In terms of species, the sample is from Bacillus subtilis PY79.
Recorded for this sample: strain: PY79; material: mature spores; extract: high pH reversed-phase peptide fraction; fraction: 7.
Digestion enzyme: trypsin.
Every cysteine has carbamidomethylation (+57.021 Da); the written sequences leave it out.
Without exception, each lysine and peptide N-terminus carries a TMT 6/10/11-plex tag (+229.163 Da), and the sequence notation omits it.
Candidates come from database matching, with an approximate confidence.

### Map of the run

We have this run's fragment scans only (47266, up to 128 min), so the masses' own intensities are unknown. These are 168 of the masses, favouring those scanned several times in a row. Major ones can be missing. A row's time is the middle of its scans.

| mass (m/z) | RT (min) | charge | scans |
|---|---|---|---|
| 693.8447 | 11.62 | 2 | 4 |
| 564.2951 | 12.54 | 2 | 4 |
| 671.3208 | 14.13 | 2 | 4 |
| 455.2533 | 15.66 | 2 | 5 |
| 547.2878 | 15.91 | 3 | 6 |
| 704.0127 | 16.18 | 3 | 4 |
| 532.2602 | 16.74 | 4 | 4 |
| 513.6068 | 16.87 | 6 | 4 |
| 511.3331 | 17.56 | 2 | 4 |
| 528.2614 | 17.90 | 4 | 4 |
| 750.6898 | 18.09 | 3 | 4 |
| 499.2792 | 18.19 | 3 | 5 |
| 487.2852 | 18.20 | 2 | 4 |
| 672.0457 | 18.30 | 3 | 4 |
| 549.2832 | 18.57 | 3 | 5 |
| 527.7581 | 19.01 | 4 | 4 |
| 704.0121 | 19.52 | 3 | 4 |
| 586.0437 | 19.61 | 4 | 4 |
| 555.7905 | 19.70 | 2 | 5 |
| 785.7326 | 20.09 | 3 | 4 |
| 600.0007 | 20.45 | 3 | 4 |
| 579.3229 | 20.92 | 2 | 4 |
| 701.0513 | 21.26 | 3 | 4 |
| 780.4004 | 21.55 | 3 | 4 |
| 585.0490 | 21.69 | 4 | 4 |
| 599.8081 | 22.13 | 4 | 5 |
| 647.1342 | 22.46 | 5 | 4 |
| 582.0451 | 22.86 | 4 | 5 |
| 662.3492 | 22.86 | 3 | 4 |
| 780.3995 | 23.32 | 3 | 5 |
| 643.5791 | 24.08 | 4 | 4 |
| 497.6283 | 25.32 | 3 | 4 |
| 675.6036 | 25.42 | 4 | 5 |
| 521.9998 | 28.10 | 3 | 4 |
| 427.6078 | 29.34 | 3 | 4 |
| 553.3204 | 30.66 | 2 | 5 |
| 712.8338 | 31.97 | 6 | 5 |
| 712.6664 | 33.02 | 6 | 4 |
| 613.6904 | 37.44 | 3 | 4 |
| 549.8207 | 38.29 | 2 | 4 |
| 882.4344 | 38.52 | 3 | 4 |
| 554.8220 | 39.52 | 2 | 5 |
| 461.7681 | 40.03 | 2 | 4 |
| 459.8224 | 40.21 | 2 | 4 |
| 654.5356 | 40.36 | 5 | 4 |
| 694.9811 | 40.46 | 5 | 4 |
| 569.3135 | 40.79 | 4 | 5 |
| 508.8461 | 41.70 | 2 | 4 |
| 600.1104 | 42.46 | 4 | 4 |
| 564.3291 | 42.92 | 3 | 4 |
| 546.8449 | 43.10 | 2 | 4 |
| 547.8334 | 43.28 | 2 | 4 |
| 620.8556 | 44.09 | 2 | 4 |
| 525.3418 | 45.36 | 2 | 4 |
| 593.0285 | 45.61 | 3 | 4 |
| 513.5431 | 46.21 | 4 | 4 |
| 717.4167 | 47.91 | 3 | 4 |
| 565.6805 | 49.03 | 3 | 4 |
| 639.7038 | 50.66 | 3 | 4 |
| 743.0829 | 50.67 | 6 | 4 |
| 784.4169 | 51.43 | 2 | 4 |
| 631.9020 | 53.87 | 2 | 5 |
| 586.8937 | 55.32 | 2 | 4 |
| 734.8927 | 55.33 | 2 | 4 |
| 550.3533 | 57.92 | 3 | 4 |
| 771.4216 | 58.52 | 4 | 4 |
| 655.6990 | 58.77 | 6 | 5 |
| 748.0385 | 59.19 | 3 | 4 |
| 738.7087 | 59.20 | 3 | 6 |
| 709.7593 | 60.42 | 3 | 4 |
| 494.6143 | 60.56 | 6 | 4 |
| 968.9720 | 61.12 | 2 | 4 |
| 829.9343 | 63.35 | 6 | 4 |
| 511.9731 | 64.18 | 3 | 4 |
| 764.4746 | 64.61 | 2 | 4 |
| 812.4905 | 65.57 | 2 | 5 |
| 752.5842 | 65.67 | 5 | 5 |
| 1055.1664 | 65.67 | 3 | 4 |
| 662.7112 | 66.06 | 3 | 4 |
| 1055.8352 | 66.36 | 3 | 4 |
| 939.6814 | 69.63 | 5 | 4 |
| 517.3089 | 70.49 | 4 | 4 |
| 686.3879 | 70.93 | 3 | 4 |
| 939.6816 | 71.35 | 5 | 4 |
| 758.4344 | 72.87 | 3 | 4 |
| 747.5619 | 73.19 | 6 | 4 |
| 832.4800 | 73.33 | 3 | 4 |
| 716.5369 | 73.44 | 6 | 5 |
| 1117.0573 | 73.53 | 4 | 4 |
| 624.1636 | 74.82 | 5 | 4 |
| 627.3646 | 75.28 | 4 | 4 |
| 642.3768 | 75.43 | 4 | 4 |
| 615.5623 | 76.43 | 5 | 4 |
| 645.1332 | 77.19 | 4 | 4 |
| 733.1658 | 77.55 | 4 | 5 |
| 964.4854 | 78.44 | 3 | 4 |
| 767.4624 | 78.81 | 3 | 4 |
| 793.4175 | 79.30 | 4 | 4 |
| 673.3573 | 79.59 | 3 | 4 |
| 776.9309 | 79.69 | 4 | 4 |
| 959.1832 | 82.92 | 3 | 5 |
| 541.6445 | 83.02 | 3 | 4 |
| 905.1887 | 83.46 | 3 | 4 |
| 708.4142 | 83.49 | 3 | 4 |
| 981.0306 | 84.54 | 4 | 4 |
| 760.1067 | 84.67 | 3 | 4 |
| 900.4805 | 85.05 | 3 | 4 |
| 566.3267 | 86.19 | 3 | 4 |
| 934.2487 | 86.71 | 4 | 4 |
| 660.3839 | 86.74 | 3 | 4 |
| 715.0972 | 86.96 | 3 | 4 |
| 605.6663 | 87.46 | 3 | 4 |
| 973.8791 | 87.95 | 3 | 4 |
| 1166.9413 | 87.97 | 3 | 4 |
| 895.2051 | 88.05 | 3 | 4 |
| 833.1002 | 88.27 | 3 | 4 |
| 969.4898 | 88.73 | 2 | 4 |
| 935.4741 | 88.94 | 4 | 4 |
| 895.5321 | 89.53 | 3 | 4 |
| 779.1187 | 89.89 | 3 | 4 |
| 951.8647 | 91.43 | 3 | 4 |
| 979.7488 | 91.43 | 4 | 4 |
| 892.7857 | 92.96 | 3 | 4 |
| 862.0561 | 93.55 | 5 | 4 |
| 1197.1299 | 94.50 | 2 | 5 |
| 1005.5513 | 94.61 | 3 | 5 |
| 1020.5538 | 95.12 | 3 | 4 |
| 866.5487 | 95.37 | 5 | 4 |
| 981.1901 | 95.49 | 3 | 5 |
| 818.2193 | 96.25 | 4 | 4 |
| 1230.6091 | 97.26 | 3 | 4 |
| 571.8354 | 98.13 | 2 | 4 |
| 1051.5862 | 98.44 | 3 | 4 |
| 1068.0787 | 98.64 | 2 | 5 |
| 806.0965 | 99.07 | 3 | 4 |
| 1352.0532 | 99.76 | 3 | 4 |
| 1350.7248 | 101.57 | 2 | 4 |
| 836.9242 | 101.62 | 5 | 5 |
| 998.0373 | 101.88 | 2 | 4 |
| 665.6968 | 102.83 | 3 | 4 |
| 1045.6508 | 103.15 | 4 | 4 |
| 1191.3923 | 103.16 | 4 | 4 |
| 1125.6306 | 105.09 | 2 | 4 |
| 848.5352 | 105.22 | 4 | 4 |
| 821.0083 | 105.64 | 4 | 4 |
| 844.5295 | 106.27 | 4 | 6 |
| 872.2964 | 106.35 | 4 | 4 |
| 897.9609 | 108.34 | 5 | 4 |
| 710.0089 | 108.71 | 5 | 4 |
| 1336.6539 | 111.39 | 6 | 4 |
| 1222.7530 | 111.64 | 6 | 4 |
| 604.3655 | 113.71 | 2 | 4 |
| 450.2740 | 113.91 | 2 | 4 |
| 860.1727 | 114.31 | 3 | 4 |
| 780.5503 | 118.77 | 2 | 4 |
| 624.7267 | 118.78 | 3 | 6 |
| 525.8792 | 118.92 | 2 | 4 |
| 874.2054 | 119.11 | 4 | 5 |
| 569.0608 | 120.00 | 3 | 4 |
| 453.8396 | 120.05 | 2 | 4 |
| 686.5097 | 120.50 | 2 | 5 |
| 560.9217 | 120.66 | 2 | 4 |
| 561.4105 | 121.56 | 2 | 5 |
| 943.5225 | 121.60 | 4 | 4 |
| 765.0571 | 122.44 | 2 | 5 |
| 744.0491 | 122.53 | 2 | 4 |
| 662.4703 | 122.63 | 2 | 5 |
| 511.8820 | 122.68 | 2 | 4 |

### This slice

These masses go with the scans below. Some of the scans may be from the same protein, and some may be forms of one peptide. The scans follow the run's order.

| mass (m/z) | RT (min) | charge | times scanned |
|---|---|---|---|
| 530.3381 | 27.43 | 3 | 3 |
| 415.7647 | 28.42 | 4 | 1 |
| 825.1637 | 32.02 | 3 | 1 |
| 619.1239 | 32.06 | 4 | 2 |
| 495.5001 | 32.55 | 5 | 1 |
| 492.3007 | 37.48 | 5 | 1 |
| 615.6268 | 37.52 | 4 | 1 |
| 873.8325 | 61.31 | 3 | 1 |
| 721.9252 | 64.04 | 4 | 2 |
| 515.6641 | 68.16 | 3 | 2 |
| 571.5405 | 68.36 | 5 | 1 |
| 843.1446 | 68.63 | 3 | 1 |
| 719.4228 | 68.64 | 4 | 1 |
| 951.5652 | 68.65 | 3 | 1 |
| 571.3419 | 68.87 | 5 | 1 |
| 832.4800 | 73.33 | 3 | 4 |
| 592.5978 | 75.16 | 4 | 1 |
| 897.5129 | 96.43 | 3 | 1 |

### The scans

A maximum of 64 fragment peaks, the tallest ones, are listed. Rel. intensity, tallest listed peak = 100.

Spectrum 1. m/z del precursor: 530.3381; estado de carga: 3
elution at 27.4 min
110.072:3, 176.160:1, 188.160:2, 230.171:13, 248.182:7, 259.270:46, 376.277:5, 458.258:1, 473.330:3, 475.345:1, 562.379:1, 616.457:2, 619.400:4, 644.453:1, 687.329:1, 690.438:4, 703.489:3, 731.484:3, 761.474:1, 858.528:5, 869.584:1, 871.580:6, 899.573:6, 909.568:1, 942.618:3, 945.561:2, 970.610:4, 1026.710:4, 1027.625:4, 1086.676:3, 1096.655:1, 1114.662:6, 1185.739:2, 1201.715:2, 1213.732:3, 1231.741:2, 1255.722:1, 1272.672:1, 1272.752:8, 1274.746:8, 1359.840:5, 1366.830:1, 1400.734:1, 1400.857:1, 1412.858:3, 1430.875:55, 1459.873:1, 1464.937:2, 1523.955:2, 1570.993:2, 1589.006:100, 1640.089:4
Peaks accounted for:
1589.006  p
230.171  intact tag
871.580  a5
899.573  b5
1114.662  b8
858.528  y7
376.277  y1
619.400  y4
690.438  y5
970.610  b6
1027.625  b7
731.484  b3
703.489  a3
942.618  a6
1086.676  a8
1213.732  b9
1185.739  a9
945.561  y8
616.457  a2
562.379  y3
475.345  y2
644.453  b2
761.474  y6
1096.655  b8-H2O
Candidate sequences:
1. GKSPAAGSVK	0.99

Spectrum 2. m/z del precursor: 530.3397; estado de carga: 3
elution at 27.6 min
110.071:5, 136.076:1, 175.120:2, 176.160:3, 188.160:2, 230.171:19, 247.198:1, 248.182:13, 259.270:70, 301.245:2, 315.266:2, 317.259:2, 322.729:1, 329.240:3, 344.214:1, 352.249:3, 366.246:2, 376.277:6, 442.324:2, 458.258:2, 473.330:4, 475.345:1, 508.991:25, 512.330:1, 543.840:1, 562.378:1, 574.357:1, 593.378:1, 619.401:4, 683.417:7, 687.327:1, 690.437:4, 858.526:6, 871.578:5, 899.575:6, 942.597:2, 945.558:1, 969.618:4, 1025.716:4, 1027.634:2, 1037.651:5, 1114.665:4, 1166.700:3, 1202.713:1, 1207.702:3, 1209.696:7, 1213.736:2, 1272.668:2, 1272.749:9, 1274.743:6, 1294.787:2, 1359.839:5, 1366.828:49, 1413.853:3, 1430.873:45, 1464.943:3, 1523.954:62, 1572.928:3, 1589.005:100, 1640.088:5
Same precursor as scan 1 and at about the same time. The peaks in common include scan 1's b9, y1, y2, y3, y4, y5, y7 and y8.
Peaks accounted for:
1589.005  p
230.171  intact tag
858.526  y7
376.277  y1
899.575  b5
871.578  a5
690.437  y5
1114.665  b8
619.401  y4
1213.736  b9
366.246  b3++
1027.634  b7
562.378  y3
945.558  y8
475.345  y2
322.729  b2++
Candidate sequences:
1. GKSPAAGSVK	0.90

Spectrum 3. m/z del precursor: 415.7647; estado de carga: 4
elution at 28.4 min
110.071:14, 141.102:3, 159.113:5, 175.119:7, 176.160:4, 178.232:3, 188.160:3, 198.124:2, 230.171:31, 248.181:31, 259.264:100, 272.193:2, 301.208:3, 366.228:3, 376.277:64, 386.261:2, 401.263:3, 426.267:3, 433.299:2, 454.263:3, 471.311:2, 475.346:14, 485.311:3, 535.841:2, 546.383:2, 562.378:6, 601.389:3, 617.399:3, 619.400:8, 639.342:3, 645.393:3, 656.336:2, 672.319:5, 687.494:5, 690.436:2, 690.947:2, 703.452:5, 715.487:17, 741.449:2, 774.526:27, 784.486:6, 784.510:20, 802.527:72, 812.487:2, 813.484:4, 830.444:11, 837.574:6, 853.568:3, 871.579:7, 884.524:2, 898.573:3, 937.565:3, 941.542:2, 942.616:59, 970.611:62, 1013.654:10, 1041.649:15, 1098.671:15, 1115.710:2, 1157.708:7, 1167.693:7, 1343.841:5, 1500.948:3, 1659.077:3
Relative to scan 2, the neutral mass is about 71.03 Da heavier. Shared peaks include that scan's y1, y2, y3, y4 and y5. Moved by the same mass: that scan's b5 to 970.611 (b6 here), b7 to 1098.671 (b8 here).
Peaks accounted for:
802.527  b4
376.277  y1
970.611  b6
942.616  a6
230.171  intact tag
774.526  a4
784.510  b4-H2O
715.487  b3
1098.671  b8
1041.649  b7
475.346  y2
1013.654  a7
619.400  y4
1167.693  b9-H2O
562.378  y3
687.494  a3
301.208  b1
601.389  y4-H2O
690.436  y5
Candidate sequences:
1. AGKSPAAGSVK	0.99

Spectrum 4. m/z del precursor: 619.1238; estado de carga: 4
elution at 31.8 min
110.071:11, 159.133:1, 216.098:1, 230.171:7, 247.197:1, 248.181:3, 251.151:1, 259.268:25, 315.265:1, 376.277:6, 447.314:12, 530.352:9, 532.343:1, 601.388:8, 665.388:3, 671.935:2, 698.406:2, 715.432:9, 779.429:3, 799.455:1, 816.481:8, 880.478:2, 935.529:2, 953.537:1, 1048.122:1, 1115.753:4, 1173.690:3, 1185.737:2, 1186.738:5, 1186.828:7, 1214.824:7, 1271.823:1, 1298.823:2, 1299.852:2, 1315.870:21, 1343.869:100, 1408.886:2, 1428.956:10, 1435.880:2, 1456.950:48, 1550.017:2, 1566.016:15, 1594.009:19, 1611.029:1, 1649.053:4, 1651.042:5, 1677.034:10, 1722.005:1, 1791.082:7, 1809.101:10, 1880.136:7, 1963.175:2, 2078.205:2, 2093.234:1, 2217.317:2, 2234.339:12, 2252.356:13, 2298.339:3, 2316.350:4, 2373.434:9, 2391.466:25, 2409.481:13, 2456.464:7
Peaks accounted for:
1343.869  b6
1456.950  b7
1315.870  a6
1594.009  b8
1566.016  a8
447.314  y2
110.071  immonium H
1428.956  a7
1809.101  b10
1677.034  b9-H2O
530.352  y3-CH4SO
715.432  y5-CH4SO
601.388  y4-CH4SO
816.481  y6-CH4SO
1214.824  b5
1791.082  b10-H2O
230.171  intact tag
1880.136  b11
1186.828  a5
376.277  y1
1115.753  b4
665.388  y4
779.429  y5
1963.175  b12-CH4SO
880.478  y6
251.151  int IH
953.537  y7-CH4SO
216.098  int TN
Candidate sequences:
1. KKGNVEIHTNAM(+15.99)AK	0.99

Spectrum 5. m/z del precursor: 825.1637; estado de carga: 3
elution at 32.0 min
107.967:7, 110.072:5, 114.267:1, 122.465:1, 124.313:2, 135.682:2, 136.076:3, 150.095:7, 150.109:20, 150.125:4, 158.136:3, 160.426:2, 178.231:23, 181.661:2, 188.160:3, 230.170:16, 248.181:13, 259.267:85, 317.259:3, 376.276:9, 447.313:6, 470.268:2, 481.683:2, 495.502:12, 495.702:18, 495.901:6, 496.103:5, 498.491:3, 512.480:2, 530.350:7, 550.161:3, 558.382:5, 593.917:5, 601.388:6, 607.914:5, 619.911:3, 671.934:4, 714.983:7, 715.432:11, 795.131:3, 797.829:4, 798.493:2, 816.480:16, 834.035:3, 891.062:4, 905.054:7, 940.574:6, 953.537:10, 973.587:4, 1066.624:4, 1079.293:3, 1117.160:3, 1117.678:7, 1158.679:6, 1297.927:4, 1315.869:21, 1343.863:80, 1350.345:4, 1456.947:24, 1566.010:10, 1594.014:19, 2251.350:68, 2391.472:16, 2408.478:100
Same neutral mass as scan 4, in a different charge state and at about the same time. Recurring here: that scan's b6, b7, b8, y1 and y2.
Peaks accounted for:
1343.863  b6
1456.947  b7
1315.869  a6
1594.014  b8
816.480  y6-CH4SO
230.170  intact tag
715.432  y5-CH4SO
953.537  y7-CH4SO
1566.010  a8
376.276  y1
530.350  y3-CH4SO
905.054  b10++
601.388  y4-CH4SO
940.574  b11++
447.313  y2
607.914  b5++
558.382  b4++
110.072  immonium H
1066.624  y8-CH4SO
Candidate sequences:
1. KKGNVEIHTNAM(+15.99)AK	0.99

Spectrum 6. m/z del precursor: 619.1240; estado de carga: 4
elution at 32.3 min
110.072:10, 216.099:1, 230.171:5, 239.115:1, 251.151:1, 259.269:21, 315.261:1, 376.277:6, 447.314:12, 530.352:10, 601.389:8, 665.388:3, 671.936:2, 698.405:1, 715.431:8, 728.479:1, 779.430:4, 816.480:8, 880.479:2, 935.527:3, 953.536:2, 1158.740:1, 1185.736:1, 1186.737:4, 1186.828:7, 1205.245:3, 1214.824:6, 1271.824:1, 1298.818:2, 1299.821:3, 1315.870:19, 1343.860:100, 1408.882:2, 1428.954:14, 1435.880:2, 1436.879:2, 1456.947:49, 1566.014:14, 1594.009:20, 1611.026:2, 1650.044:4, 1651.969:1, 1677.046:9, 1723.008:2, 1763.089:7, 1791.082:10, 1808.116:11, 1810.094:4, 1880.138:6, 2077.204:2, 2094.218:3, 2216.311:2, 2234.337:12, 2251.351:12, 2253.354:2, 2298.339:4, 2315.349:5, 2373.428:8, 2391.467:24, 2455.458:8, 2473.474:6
The same precursor as scan 4. Shared peaks include that scan's b7, b8, b11, y1, y2, y4, y5 and y6.
Peaks accounted for:
1343.860  b6
1456.947  b7
1594.009  b8
1315.870  a6
1428.954  a7
1566.014  a8
447.314  y2
1791.082  b10-H2O
110.072  immonium H
530.352  y3-CH4SO
1677.046  b9-H2O
715.431  y5-CH4SO
601.389  y4-CH4SO
816.480  y6-CH4SO
1186.828  a5
2473.474  p
1880.138  b11
376.277  y1
1214.824  b5
230.171  intact tag
779.430  y5
665.388  y4
935.527  y13-NH3++
953.536  y7-CH4SO
880.479  y6
251.151  int IH
216.099  int TN
239.115  int HT
Candidate sequences:
1. KKGNVEIHTNAM(+15.99)AK	0.99

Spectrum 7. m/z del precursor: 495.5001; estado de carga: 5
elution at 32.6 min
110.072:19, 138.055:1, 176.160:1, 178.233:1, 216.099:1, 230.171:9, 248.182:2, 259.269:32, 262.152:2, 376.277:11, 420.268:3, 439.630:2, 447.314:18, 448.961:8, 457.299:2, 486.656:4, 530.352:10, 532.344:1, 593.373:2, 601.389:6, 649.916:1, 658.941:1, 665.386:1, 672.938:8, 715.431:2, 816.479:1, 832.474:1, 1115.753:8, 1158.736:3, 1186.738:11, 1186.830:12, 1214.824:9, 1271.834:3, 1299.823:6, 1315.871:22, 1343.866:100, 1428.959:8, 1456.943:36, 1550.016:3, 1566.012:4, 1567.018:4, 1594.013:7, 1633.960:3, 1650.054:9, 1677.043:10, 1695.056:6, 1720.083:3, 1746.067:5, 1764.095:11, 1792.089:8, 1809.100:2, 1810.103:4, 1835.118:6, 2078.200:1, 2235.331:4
Same neutral mass as scan 4, at another charge. Recurring here: scan 4's b5, b6, b7, b8, b10, y1, y2 and y4.
Peaks accounted for:
1343.866  b6
1456.943  b7
1315.871  a6
110.072  immonium H
447.314  y2
1186.830  a5
376.277  y1
1677.043  b9-H2O
530.352  y3-CH4SO
230.171  intact tag
1214.824  b5
1792.089  b10-NH3
1115.753  b4
1428.959  a7
1594.013  b8
601.389  y4-CH4SO
1695.056  b9
1567.018  a8 13C
1566.012  a8
715.431  y5-CH4SO
1809.100  b10
216.099  int TN
665.386  y4
816.479  y6-CH4SO
Candidate sequences:
1. KKGNVEIHTNAM(+15.99)AK	0.99

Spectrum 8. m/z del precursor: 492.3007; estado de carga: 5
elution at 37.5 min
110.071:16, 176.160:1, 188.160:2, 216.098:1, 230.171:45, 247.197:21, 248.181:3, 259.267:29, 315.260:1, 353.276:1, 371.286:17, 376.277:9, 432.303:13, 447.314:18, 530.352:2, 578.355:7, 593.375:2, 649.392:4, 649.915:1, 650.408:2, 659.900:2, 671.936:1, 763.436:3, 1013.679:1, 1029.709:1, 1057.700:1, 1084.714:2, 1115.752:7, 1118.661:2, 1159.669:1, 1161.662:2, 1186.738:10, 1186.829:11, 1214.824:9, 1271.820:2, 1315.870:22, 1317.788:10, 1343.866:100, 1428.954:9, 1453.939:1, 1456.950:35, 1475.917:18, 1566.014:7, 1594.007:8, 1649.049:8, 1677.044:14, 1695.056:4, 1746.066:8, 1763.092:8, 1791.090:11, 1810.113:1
Compared with scan 7, the neutral mass is about 16.00 Da lighter. The peaks in common include that scan's b4, b5, b6, b7, b8, b9, y1 and y2. Moved by the same mass: scan 7's y4 to 649.392.
Peaks accounted for:
1343.866  b6
230.171  intact tag
1456.950  b7
1315.870  a6
447.314  y2
110.071  immonium H
1677.044  b9-H2O
1791.090  b10-H2O
1186.829  a5
376.277  y1
1214.824  b5
1428.954  a7
1594.007  b8
578.355  y3
1115.752  b4
1566.014  a8
1695.056  b9
649.392  y4
763.436  y5
216.098  int TN
Candidate sequences:
1. KKGNVEIHTNAMAK	0.99

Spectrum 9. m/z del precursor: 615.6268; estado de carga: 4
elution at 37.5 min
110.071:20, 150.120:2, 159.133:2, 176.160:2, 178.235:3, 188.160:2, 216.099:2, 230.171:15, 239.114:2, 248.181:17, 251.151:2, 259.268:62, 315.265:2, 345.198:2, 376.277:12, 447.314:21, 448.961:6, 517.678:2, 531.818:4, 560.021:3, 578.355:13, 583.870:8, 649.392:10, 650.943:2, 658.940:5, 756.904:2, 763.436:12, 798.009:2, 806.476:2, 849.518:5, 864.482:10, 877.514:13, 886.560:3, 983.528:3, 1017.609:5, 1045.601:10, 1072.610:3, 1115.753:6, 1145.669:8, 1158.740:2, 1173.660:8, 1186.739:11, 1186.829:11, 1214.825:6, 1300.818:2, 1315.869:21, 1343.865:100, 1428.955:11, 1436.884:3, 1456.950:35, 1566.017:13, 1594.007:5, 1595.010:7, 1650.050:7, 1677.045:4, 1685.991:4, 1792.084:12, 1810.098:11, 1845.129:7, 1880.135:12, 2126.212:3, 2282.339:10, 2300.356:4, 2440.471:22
Peaks accounted for:
1343.865  b6
1456.950  b7
1315.869  a6
447.314  y2
110.071  immonium H
230.171  intact tag
1566.017  a8
578.355  y3
763.436  y5
1880.135  b11
376.277  y1
1792.084  b10-NH3
1428.955  a7
1186.829  a5
649.392  y4
864.482  y6
1595.010  b8 13C
1214.825  b5
1115.753  b4
1594.007  b8
1677.045  b9-H2O
983.528  y7-H2O
216.099  int TN
239.114  int HT
251.151  int IH
Candidate sequences:
1. KKGNVEIHTNAMAK selected as M+2	0.99

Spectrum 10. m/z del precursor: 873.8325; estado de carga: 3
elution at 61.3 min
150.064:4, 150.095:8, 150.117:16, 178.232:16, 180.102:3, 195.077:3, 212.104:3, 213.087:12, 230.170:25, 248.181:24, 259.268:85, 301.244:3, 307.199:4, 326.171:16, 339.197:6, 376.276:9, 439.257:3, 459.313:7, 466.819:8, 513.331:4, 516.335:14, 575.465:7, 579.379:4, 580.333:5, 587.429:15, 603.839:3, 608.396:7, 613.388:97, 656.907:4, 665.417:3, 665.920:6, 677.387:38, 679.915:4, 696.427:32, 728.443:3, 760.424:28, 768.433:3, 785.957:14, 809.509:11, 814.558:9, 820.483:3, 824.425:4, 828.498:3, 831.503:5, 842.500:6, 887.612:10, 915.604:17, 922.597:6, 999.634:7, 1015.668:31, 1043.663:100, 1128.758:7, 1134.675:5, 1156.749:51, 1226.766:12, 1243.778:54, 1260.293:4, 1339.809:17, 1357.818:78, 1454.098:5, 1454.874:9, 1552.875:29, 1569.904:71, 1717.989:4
Peaks accounted for:
1043.663  b5
613.388  b7-H2O++
1357.818  b8
1569.904  b10
1243.778  b7
1156.749  b6
677.387  y4
1015.668  a5
1552.875  b10-NH3
760.424  y5-CH4SO
230.170  intact tag
1339.809  b8-H2O
915.604  b4
326.171  int PDL
587.429  b1
516.335  y3-CH4SO
213.087  int PD
887.612  a4
1454.874  b9
376.276  y1
814.558  b3
1128.758  a6
459.313  y2-CH4SO
339.197  y4++
580.333  y3
513.331  b5-H2O++
824.425  y5
307.199  y4-CH4SO++
439.257  int PDLI
212.104  int NP
Candidate sequences:
1. KLNTQLSNPDLIM(+15.99)PGM(+15.99)K	0.99

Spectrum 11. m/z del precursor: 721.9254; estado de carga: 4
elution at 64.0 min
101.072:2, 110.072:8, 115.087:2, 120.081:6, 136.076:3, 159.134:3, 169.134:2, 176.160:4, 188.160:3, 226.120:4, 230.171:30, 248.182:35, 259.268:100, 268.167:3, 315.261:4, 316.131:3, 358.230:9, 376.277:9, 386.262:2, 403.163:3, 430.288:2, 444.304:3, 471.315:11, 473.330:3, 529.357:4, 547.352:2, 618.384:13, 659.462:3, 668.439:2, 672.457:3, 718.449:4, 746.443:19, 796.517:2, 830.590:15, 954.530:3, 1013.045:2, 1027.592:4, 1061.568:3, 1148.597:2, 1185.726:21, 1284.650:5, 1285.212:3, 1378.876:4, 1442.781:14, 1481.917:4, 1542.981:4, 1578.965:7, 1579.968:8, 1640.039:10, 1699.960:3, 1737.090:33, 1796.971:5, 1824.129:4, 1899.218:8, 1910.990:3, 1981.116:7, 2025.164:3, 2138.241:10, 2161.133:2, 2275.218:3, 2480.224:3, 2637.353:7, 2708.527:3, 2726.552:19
Peaks accounted for:
1737.090  y9
230.171  intact tag
1185.726  y6
746.443  b4
830.590  y3
618.384  b3
471.315  b2
1640.039  y8
358.230  b1
376.277  y1
120.081  immonium F
1824.129  y10
718.449  a4
1542.981  y7
2025.164  y11-NH3
403.163  int PW(+31.99)S
1061.568  b6
1699.960  b10
954.530  b12-H2O++
547.352  y8+++
1148.597  b7
101.072  immonium Q
Candidate sequences:
1. QLFQPW(+31.99)SPPKPEEPKK	0.90

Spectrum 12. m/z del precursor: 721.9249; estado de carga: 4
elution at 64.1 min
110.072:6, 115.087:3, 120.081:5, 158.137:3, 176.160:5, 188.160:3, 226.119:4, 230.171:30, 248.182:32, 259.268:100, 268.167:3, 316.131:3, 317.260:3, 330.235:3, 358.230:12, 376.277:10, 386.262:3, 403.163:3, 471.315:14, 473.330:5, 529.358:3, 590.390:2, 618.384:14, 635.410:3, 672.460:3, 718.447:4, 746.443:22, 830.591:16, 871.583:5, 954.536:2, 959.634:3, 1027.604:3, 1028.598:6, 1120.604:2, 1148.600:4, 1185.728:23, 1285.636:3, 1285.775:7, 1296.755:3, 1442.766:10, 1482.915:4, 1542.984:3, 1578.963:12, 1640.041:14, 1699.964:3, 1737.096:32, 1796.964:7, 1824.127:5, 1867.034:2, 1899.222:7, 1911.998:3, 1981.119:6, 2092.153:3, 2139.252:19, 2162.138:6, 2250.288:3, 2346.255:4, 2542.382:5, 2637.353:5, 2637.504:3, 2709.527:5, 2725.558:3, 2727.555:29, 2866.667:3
The same precursor as scan 11 and at about the same time. Shared peaks include scan 11's b10, y1, y3, y6, y7, y8, y9 and y10.
Peaks accounted for:
1737.096  y9
230.171  intact tag
1185.728  y6
746.443  b4
2139.252  y12
830.591  y3
1640.041  y8
471.315  b2
618.384  b3
358.230  b1
376.277  y1
120.081  immonium F
1824.127  y10
1148.600  b7
718.447  a4
330.235  a1
1542.984  y7
959.634  y4
403.163  int PW(+31.99)S
1699.964  b10
2250.288  y13-NH3
590.390  a3
1120.604  a7
954.536  b12-H2O++
Candidate sequences:
1. QLFQPW(+31.99)SPPKPEEPKK	0.85

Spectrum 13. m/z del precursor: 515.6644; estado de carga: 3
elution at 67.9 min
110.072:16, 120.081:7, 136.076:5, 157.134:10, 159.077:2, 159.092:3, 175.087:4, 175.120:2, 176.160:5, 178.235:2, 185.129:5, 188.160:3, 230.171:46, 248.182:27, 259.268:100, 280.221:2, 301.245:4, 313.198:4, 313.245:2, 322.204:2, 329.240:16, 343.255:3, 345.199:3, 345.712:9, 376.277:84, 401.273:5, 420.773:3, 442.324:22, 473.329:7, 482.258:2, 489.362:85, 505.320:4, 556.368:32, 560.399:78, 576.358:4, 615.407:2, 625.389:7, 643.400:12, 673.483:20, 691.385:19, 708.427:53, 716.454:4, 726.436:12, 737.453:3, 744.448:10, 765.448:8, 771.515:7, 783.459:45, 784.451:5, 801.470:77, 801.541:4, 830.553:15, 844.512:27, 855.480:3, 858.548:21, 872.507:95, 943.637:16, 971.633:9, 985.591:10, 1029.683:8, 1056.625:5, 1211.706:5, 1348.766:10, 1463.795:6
Peaks accounted for:
872.507  b7
489.362  y2
376.277  y1
560.399  y3
801.470  b6
230.171  intact tag
783.459  b6-H2O
556.368  b3
844.512  a7
442.324  b2
673.483  y4
329.240  b1
643.400  b4
726.436  b5-H2O
157.134  int AL-CO
985.591  b8
744.448  b5
625.389  b4-H2O
1056.625  b9
401.273  y6++
185.129  int AL
801.541  y6
301.245  a1
716.454  a5
855.480  b7-NH3
615.407  a4
159.077  int TG
Candidate sequences:
1. VLNSTGALALK	0.99

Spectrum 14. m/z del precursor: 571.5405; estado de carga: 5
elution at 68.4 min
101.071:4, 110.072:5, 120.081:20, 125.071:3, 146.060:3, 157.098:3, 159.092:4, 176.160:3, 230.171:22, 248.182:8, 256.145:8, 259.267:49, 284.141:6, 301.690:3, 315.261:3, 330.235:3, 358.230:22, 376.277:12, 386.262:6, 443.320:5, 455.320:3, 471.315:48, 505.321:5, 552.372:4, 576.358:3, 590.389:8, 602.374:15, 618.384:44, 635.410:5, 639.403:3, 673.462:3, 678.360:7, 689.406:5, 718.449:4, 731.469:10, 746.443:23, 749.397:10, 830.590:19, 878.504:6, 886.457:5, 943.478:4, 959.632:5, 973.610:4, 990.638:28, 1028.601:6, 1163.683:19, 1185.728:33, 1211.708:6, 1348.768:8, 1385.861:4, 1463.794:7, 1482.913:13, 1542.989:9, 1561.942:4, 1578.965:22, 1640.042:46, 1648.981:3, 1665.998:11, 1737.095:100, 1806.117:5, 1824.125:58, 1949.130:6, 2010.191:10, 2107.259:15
Peaks accounted for:
1737.095  y9
1824.125  y10
471.315  b2
1640.042  y8
618.384  b3
1185.728  y6
746.443  b4
358.230  b1
230.171  intact tag
120.081  immonium F
830.590  y3
2107.259  y12
376.277  y1
2010.191  y11
1542.989  y7
590.389  a3
256.145  int PW-CO
284.141  int PW
959.632  y4
443.320  a2
1806.117  y10-H2O
718.449  a4
552.372  int PPK
101.071  immonium Q
159.092  immonium W
639.403  int SPPK
455.320  int PK
330.235  a1
Candidate sequences:
1. QLFQPWSPPKPEEPKK selected as M+1	0.99

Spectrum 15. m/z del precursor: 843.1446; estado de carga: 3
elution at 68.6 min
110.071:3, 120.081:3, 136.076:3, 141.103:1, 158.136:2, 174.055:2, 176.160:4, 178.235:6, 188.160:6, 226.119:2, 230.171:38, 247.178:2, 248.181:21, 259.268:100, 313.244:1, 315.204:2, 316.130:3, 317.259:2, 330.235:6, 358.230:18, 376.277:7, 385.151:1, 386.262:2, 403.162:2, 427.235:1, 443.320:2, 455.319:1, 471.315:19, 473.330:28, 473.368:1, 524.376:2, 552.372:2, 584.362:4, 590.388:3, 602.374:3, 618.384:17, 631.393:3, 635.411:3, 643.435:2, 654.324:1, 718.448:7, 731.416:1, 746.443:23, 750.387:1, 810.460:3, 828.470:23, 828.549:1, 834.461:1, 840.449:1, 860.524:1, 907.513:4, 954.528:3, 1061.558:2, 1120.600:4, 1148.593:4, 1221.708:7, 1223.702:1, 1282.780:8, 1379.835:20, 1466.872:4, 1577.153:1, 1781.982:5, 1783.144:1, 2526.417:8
Relative to scan 12, the neutral mass is about 357.26 Da lighter. Recurring here: scan 12's b1, b2, b3, b4, b7 and y1. Shifted by that mass: that scan's y3 to 473.330 (y2 here), y4 to 602.374 (y3 here), y6 to 828.470 (y5 here), y8 to 1282.780 (y7 here), y9 to 1379.835 (y8 here).
Peaks accounted for:
230.171  intact tag
473.330  y2
746.443  b4
828.470  y5
1379.835  y8
471.315  b2
358.230  b1
618.384  b3
1282.780  y7
376.277  y1
718.448  a4
330.235  a1
1781.982  y11
1148.593  b7
1466.872  y9
1120.600  a7
584.362  y3-H2O
907.513  int PPKPEE
602.374  y3
810.460  y5-H2O
954.528  b12-H2O++
316.130  int PW(+31.99)
590.388  a3
120.081  immonium F
552.372  int PPK
1061.558  b6
403.162  int PW(+31.99)S
443.320  a2
226.119  int QP
455.319  y2-H2O
834.461  y10-NH3++
731.416  y4
385.151  int PW(+31.99)S-H2O
Candidate sequences:
1. QLFQPW(+31.99)SPPKPEEPK	0.90

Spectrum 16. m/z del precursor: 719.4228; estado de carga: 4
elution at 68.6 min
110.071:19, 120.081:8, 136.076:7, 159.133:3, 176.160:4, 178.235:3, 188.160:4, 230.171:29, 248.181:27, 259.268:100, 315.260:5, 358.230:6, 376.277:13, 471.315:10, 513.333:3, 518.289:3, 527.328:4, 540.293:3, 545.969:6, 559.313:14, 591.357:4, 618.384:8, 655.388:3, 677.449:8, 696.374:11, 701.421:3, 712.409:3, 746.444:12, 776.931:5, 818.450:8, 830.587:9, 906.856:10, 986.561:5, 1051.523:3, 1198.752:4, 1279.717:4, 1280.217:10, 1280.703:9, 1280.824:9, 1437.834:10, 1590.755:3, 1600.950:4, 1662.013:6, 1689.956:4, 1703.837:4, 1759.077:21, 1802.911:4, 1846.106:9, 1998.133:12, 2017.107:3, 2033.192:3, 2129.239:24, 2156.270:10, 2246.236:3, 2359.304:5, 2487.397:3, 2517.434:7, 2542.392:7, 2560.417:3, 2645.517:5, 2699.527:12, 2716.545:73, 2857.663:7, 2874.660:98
Compared with scan 12, the neutral mass is about 10.01 Da lighter. Recurring here: scan 12's b1, b2, b3, b4, y1 and y3. Shifted by that mass: that scan's y12 to 2129.239.
Peaks accounted for:
2874.660  p
230.171  intact tag
2129.239  y12
1759.077  y9
376.277  y1
746.444  b4
1437.834  p++
471.315  b2
1846.106  y10
830.587  y3
618.384  b3
120.081  immonium F
2517.434  y15
1662.013  y8
358.230  b1
Candidate sequences:
1. QLFQPWSPPKPEEPKK + a sodium ion in place of a proton (+21.982 Da) (site open)	0.90

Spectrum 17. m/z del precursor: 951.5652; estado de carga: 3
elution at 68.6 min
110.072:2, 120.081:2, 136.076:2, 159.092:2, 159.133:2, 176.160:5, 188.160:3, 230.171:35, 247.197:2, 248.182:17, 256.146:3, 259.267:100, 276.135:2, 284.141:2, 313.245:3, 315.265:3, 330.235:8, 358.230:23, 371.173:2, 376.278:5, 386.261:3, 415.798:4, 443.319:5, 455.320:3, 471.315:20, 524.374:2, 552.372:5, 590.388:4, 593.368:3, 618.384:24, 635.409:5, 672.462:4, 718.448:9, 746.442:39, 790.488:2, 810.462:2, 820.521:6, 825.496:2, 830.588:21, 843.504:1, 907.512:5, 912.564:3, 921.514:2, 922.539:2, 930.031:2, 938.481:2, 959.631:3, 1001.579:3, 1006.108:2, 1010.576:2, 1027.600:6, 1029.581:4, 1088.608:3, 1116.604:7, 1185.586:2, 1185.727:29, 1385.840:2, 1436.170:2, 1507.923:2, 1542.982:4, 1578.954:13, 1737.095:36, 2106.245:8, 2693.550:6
Against scan 16, this peptide measures about 21.99 Da lighter. The peaks in common include scan 16's b1, b2, b3, b4, y1 and y3. Moved by the same mass: that scan's y9 to 1737.095.
Peaks accounted for:
746.442  b4
1737.095  y9
230.171  intact tag
1185.727  y6
618.384  b3
358.230  b1
830.588  y3
471.315  b2
718.448  a4
330.235  a1
1116.604  b7
820.521  y8++
376.278  y1
552.372  int PPK
907.512  int PPKPEE
443.319  a2
590.388  a3
415.798  y3++
1029.581  b6
1542.982  y7
455.320  int PK
959.631  y4
1001.579  a6
1088.608  a7
912.564  y10++
593.368  y6++
256.146  int PW-CO
284.141  int PW
810.462  int PKPEE
371.173  int PWS
922.539  int PWSPPK
120.081  immonium F
276.135  int FQ
159.092  immonium W
Candidate sequences:
1. QLFQPWSPPKPEEPKK	0.99

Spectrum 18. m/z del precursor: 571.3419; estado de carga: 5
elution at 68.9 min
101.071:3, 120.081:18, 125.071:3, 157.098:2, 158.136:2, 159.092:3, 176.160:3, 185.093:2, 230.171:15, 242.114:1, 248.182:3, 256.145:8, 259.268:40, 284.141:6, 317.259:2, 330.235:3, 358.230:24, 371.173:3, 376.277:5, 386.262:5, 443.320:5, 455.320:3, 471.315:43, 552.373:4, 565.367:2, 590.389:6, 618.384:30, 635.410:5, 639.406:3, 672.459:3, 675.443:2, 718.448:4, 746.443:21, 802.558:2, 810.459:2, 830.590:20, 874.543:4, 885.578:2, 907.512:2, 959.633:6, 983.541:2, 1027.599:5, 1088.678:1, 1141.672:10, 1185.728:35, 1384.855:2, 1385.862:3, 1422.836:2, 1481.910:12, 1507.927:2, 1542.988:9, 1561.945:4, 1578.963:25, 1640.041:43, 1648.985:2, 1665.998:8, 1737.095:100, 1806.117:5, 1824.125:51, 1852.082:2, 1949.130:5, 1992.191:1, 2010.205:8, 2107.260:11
Same neutral mass as scan 17, at another charge and at about the same time. Recurring here: scan 17's b3, b4, y1, y3, y4, y6, y7 and y9.
Peaks accounted for:
1737.095  y9
1824.125  y10
471.315  b2
1640.041  y8
1185.728  y6
618.384  b3
358.230  b1
746.443  b4
830.590  y3
120.081  immonium F
230.171  intact tag
2107.260  y12
1542.988  y7
2010.205  y11
256.145  int PW-CO
284.141  int PW
959.633  y4
590.389  a3
376.277  y1
443.320  a2
1806.117  y10-H2O
718.448  a4
552.373  int PPK
330.235  a1
455.320  int PK
101.071  immonium Q
159.092  immonium W
371.173  int PWS
639.406  int SPPK
157.098  int SP-CO
810.459  int PKPEE
907.512  int PPKPEE
185.093  int SP
1992.191  y11-H2O
1088.678  y5
Candidate sequences:
1. QLFQPWSPPKPEEPKK	0.99

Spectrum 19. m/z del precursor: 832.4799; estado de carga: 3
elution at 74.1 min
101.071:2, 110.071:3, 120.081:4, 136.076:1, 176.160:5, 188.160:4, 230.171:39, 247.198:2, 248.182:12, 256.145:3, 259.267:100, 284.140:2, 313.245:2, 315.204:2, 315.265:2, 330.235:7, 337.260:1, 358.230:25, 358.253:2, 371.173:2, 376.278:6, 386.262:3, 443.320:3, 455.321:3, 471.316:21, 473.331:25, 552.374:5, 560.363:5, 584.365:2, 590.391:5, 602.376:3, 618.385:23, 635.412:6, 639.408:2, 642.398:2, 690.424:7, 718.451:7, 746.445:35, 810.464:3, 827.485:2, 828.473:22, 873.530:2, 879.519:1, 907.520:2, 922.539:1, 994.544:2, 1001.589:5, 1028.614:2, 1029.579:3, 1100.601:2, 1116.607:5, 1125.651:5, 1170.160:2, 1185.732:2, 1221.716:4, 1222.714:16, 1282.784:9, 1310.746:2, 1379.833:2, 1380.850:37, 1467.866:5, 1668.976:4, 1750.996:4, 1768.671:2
Relative to scan 15, the neutral mass is about 31.99 Da lighter. The peaks in common include scan 15's b3, b4, y1, y2, y3, y5, y7 and y8. Moved by the same mass: that scan's b6 to 1029.579, b7 to 1116.607.
Peaks accounted for:
230.171  intact tag
746.445  b4
473.331  y2
358.230  b1
618.385  b3
828.473  y5
471.316  b2
1282.784  y7
718.451  a4
690.424  y8++
330.235  a1
376.278  y1
552.374  int PPK
590.391  a3
1001.589  a6
1116.607  b7
120.081  immonium F
443.320  a2
602.376  y3
256.145  int PW-CO
1029.579  b6
810.464  y5-H2O
455.321  y2-H2O
371.173  int PWS
284.140  int PW
639.408  int SPPK
907.520  int PPKPEE
584.365  y3-H2O
1185.732  y6
1379.833  y8
101.071  immonium Q
922.539  int PWSPPK
Candidate sequences:
1. QLFQPWSPPKPEEPK	0.99

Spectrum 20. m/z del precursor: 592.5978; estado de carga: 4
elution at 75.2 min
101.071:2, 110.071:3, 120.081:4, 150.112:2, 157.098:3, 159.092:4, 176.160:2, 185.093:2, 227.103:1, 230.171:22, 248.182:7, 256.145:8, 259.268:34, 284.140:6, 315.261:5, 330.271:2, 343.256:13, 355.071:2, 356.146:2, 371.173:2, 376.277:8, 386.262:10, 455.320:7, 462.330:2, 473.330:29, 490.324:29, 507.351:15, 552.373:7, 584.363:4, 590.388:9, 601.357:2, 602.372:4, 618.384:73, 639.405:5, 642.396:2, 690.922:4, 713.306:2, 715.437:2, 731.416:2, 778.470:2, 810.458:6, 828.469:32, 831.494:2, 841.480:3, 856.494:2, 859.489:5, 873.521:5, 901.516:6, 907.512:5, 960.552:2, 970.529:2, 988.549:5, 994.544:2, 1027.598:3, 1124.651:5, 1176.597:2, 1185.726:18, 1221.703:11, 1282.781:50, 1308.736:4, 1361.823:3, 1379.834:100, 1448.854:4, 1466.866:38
Against scan 19, the neutral mass is about 128.06 Da lighter. Shared peaks include scan 19's y1, y2, y3, y5, y6, y7 and y8. Shifted by that mass: scan 19's b2 to 343.256 (b1 here), b3 to 490.324 (b2 here), b4 to 618.384 (b3 here), b6 to 901.516 (b5 here), b7 to 988.549 (b6 here).
Peaks accounted for:
1379.834  y8
618.384  b3
1282.781  y7
1466.866  y9
828.469  y5
490.324  b2
473.330  y2
230.171  intact tag
1185.726  y6
343.256  b1
590.388  a3
376.277  y1
256.145  int PW-CO
552.373  int PPK
455.320  y2-H2O
901.516  b5
810.458  y5-H2O
284.140  int PW
873.521  a5
988.549  b6
315.261  a1
907.512  int PPKPEE
639.405  int SPPK
120.081  immonium F
1448.854  y9-H2O
602.372  y3
584.363  y3-H2O
159.092  immonium W
1361.823  y8-H2O
157.098  int SP-CO
462.330  a2
778.470  int PPKPE
715.437  b4
731.416  y4
960.552  a6
601.357  b3-NH3
101.071  immonium Q
970.529  b6-H2O
371.173  int PWS
356.146  int PEE
185.093  int SP
227.103  int PE
Candidate sequences:
1. LFQPWSPPKPEEPK	0.99

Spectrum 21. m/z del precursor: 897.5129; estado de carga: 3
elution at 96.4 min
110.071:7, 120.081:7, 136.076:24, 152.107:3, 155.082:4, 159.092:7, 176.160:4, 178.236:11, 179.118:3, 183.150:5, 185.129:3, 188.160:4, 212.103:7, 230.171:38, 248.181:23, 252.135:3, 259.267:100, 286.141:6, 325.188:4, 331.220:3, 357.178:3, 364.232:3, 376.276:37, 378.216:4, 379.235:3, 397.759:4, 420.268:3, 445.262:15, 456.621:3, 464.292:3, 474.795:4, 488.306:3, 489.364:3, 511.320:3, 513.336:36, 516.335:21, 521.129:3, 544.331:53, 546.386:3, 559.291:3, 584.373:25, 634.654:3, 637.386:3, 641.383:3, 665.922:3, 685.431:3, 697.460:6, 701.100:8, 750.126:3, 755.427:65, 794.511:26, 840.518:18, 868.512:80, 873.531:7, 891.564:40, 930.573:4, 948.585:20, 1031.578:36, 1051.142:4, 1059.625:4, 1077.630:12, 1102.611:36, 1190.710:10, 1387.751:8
Peaks accounted for:
868.512  b6
755.427  b5
544.331  b3
891.564  y6
230.171  intact tag
376.276  y1
1031.578  b7
1102.611  b8
513.336  y2
794.511  y5
584.373  y3
136.076  immonium Y
516.335  a3
948.585  y7
840.518  a6
445.262  b2
1077.630  y8
1190.710  y9
1387.751  b11
212.103  int PN
110.071  immonium H
697.460  y4
286.141  int IGD
397.759  y5++
325.188  int PNI
474.795  y7++
155.082  int GP
1059.625  y8-H2O
379.235  int PPLA
252.135  int GPP
331.220  b1
559.291  int PNIYA
185.129  int AI
641.383  b4
357.178  int AIGD
Candidate sequences:
1. TNVPNIYAIGDIIEGPPLAHK	0.99

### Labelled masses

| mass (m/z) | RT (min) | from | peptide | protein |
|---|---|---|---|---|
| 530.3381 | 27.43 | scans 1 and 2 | GKSPAAGSVK | safA |
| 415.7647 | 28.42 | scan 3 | AGKSPAAGSVK | safA |
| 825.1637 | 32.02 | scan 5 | KKGNVEIHTNAM(+15.99)AK | pdhD |
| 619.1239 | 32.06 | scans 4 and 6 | KKGNVEIHTNAM(+15.99)AK | pdhD |
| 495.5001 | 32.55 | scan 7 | KKGNVEIHTNAM(+15.99)AK | pdhD |
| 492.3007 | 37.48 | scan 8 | KKGNVEIHTNAMAK | pdhD |
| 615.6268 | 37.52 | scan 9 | KKGNVEIHTNAMAK selected as M+2 | pdhD |
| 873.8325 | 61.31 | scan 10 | KLNTQLSNPDLIM(+15.99)PGM(+15.99)K | safA |
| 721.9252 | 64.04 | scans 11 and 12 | QLFQPW(+31.99)SPPKPEEPKK | safA |
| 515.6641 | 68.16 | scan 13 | VLNSTGALALK | pdhD |
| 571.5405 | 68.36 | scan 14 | QLFQPWSPPKPEEPKK selected as M+1 | safA |
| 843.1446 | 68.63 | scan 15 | QLFQPW(+31.99)SPPKPEEPK | safA |
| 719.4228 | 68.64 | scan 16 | QLFQPWSPPKPEEPKK + a sodium ion in place of a proton (+21.982 Da) (site open) | safA |
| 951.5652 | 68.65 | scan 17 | QLFQPWSPPKPEEPKK | safA |
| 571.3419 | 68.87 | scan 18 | QLFQPWSPPKPEEPKK | safA |
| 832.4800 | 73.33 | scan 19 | QLFQPWSPPKPEEPK | safA |
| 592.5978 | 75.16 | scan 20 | LFQPWSPPKPEEPK | safA |
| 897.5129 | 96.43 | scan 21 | TNVPNIYAIGDIIEGPPLAHK | pdhD |

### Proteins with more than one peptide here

- Scans 1, 2, 3, 10, 11, 12, 14, 15, 16, 17, 18, 19 and 20: 6 peptides of SpoIVD-associated factor A (safA, O32062). These scans cover residues 28-44, 60-70 and 124-139 of its 387 residues.
- Scans 4, 5, 6, 7, 8, 9, 13 and 21: 3 peptides of Dihydrolipoyl dehydrogenase (pdhD, P21880). These scans cover residues 163-173, 229-242 and 305-325 of its 470 residues.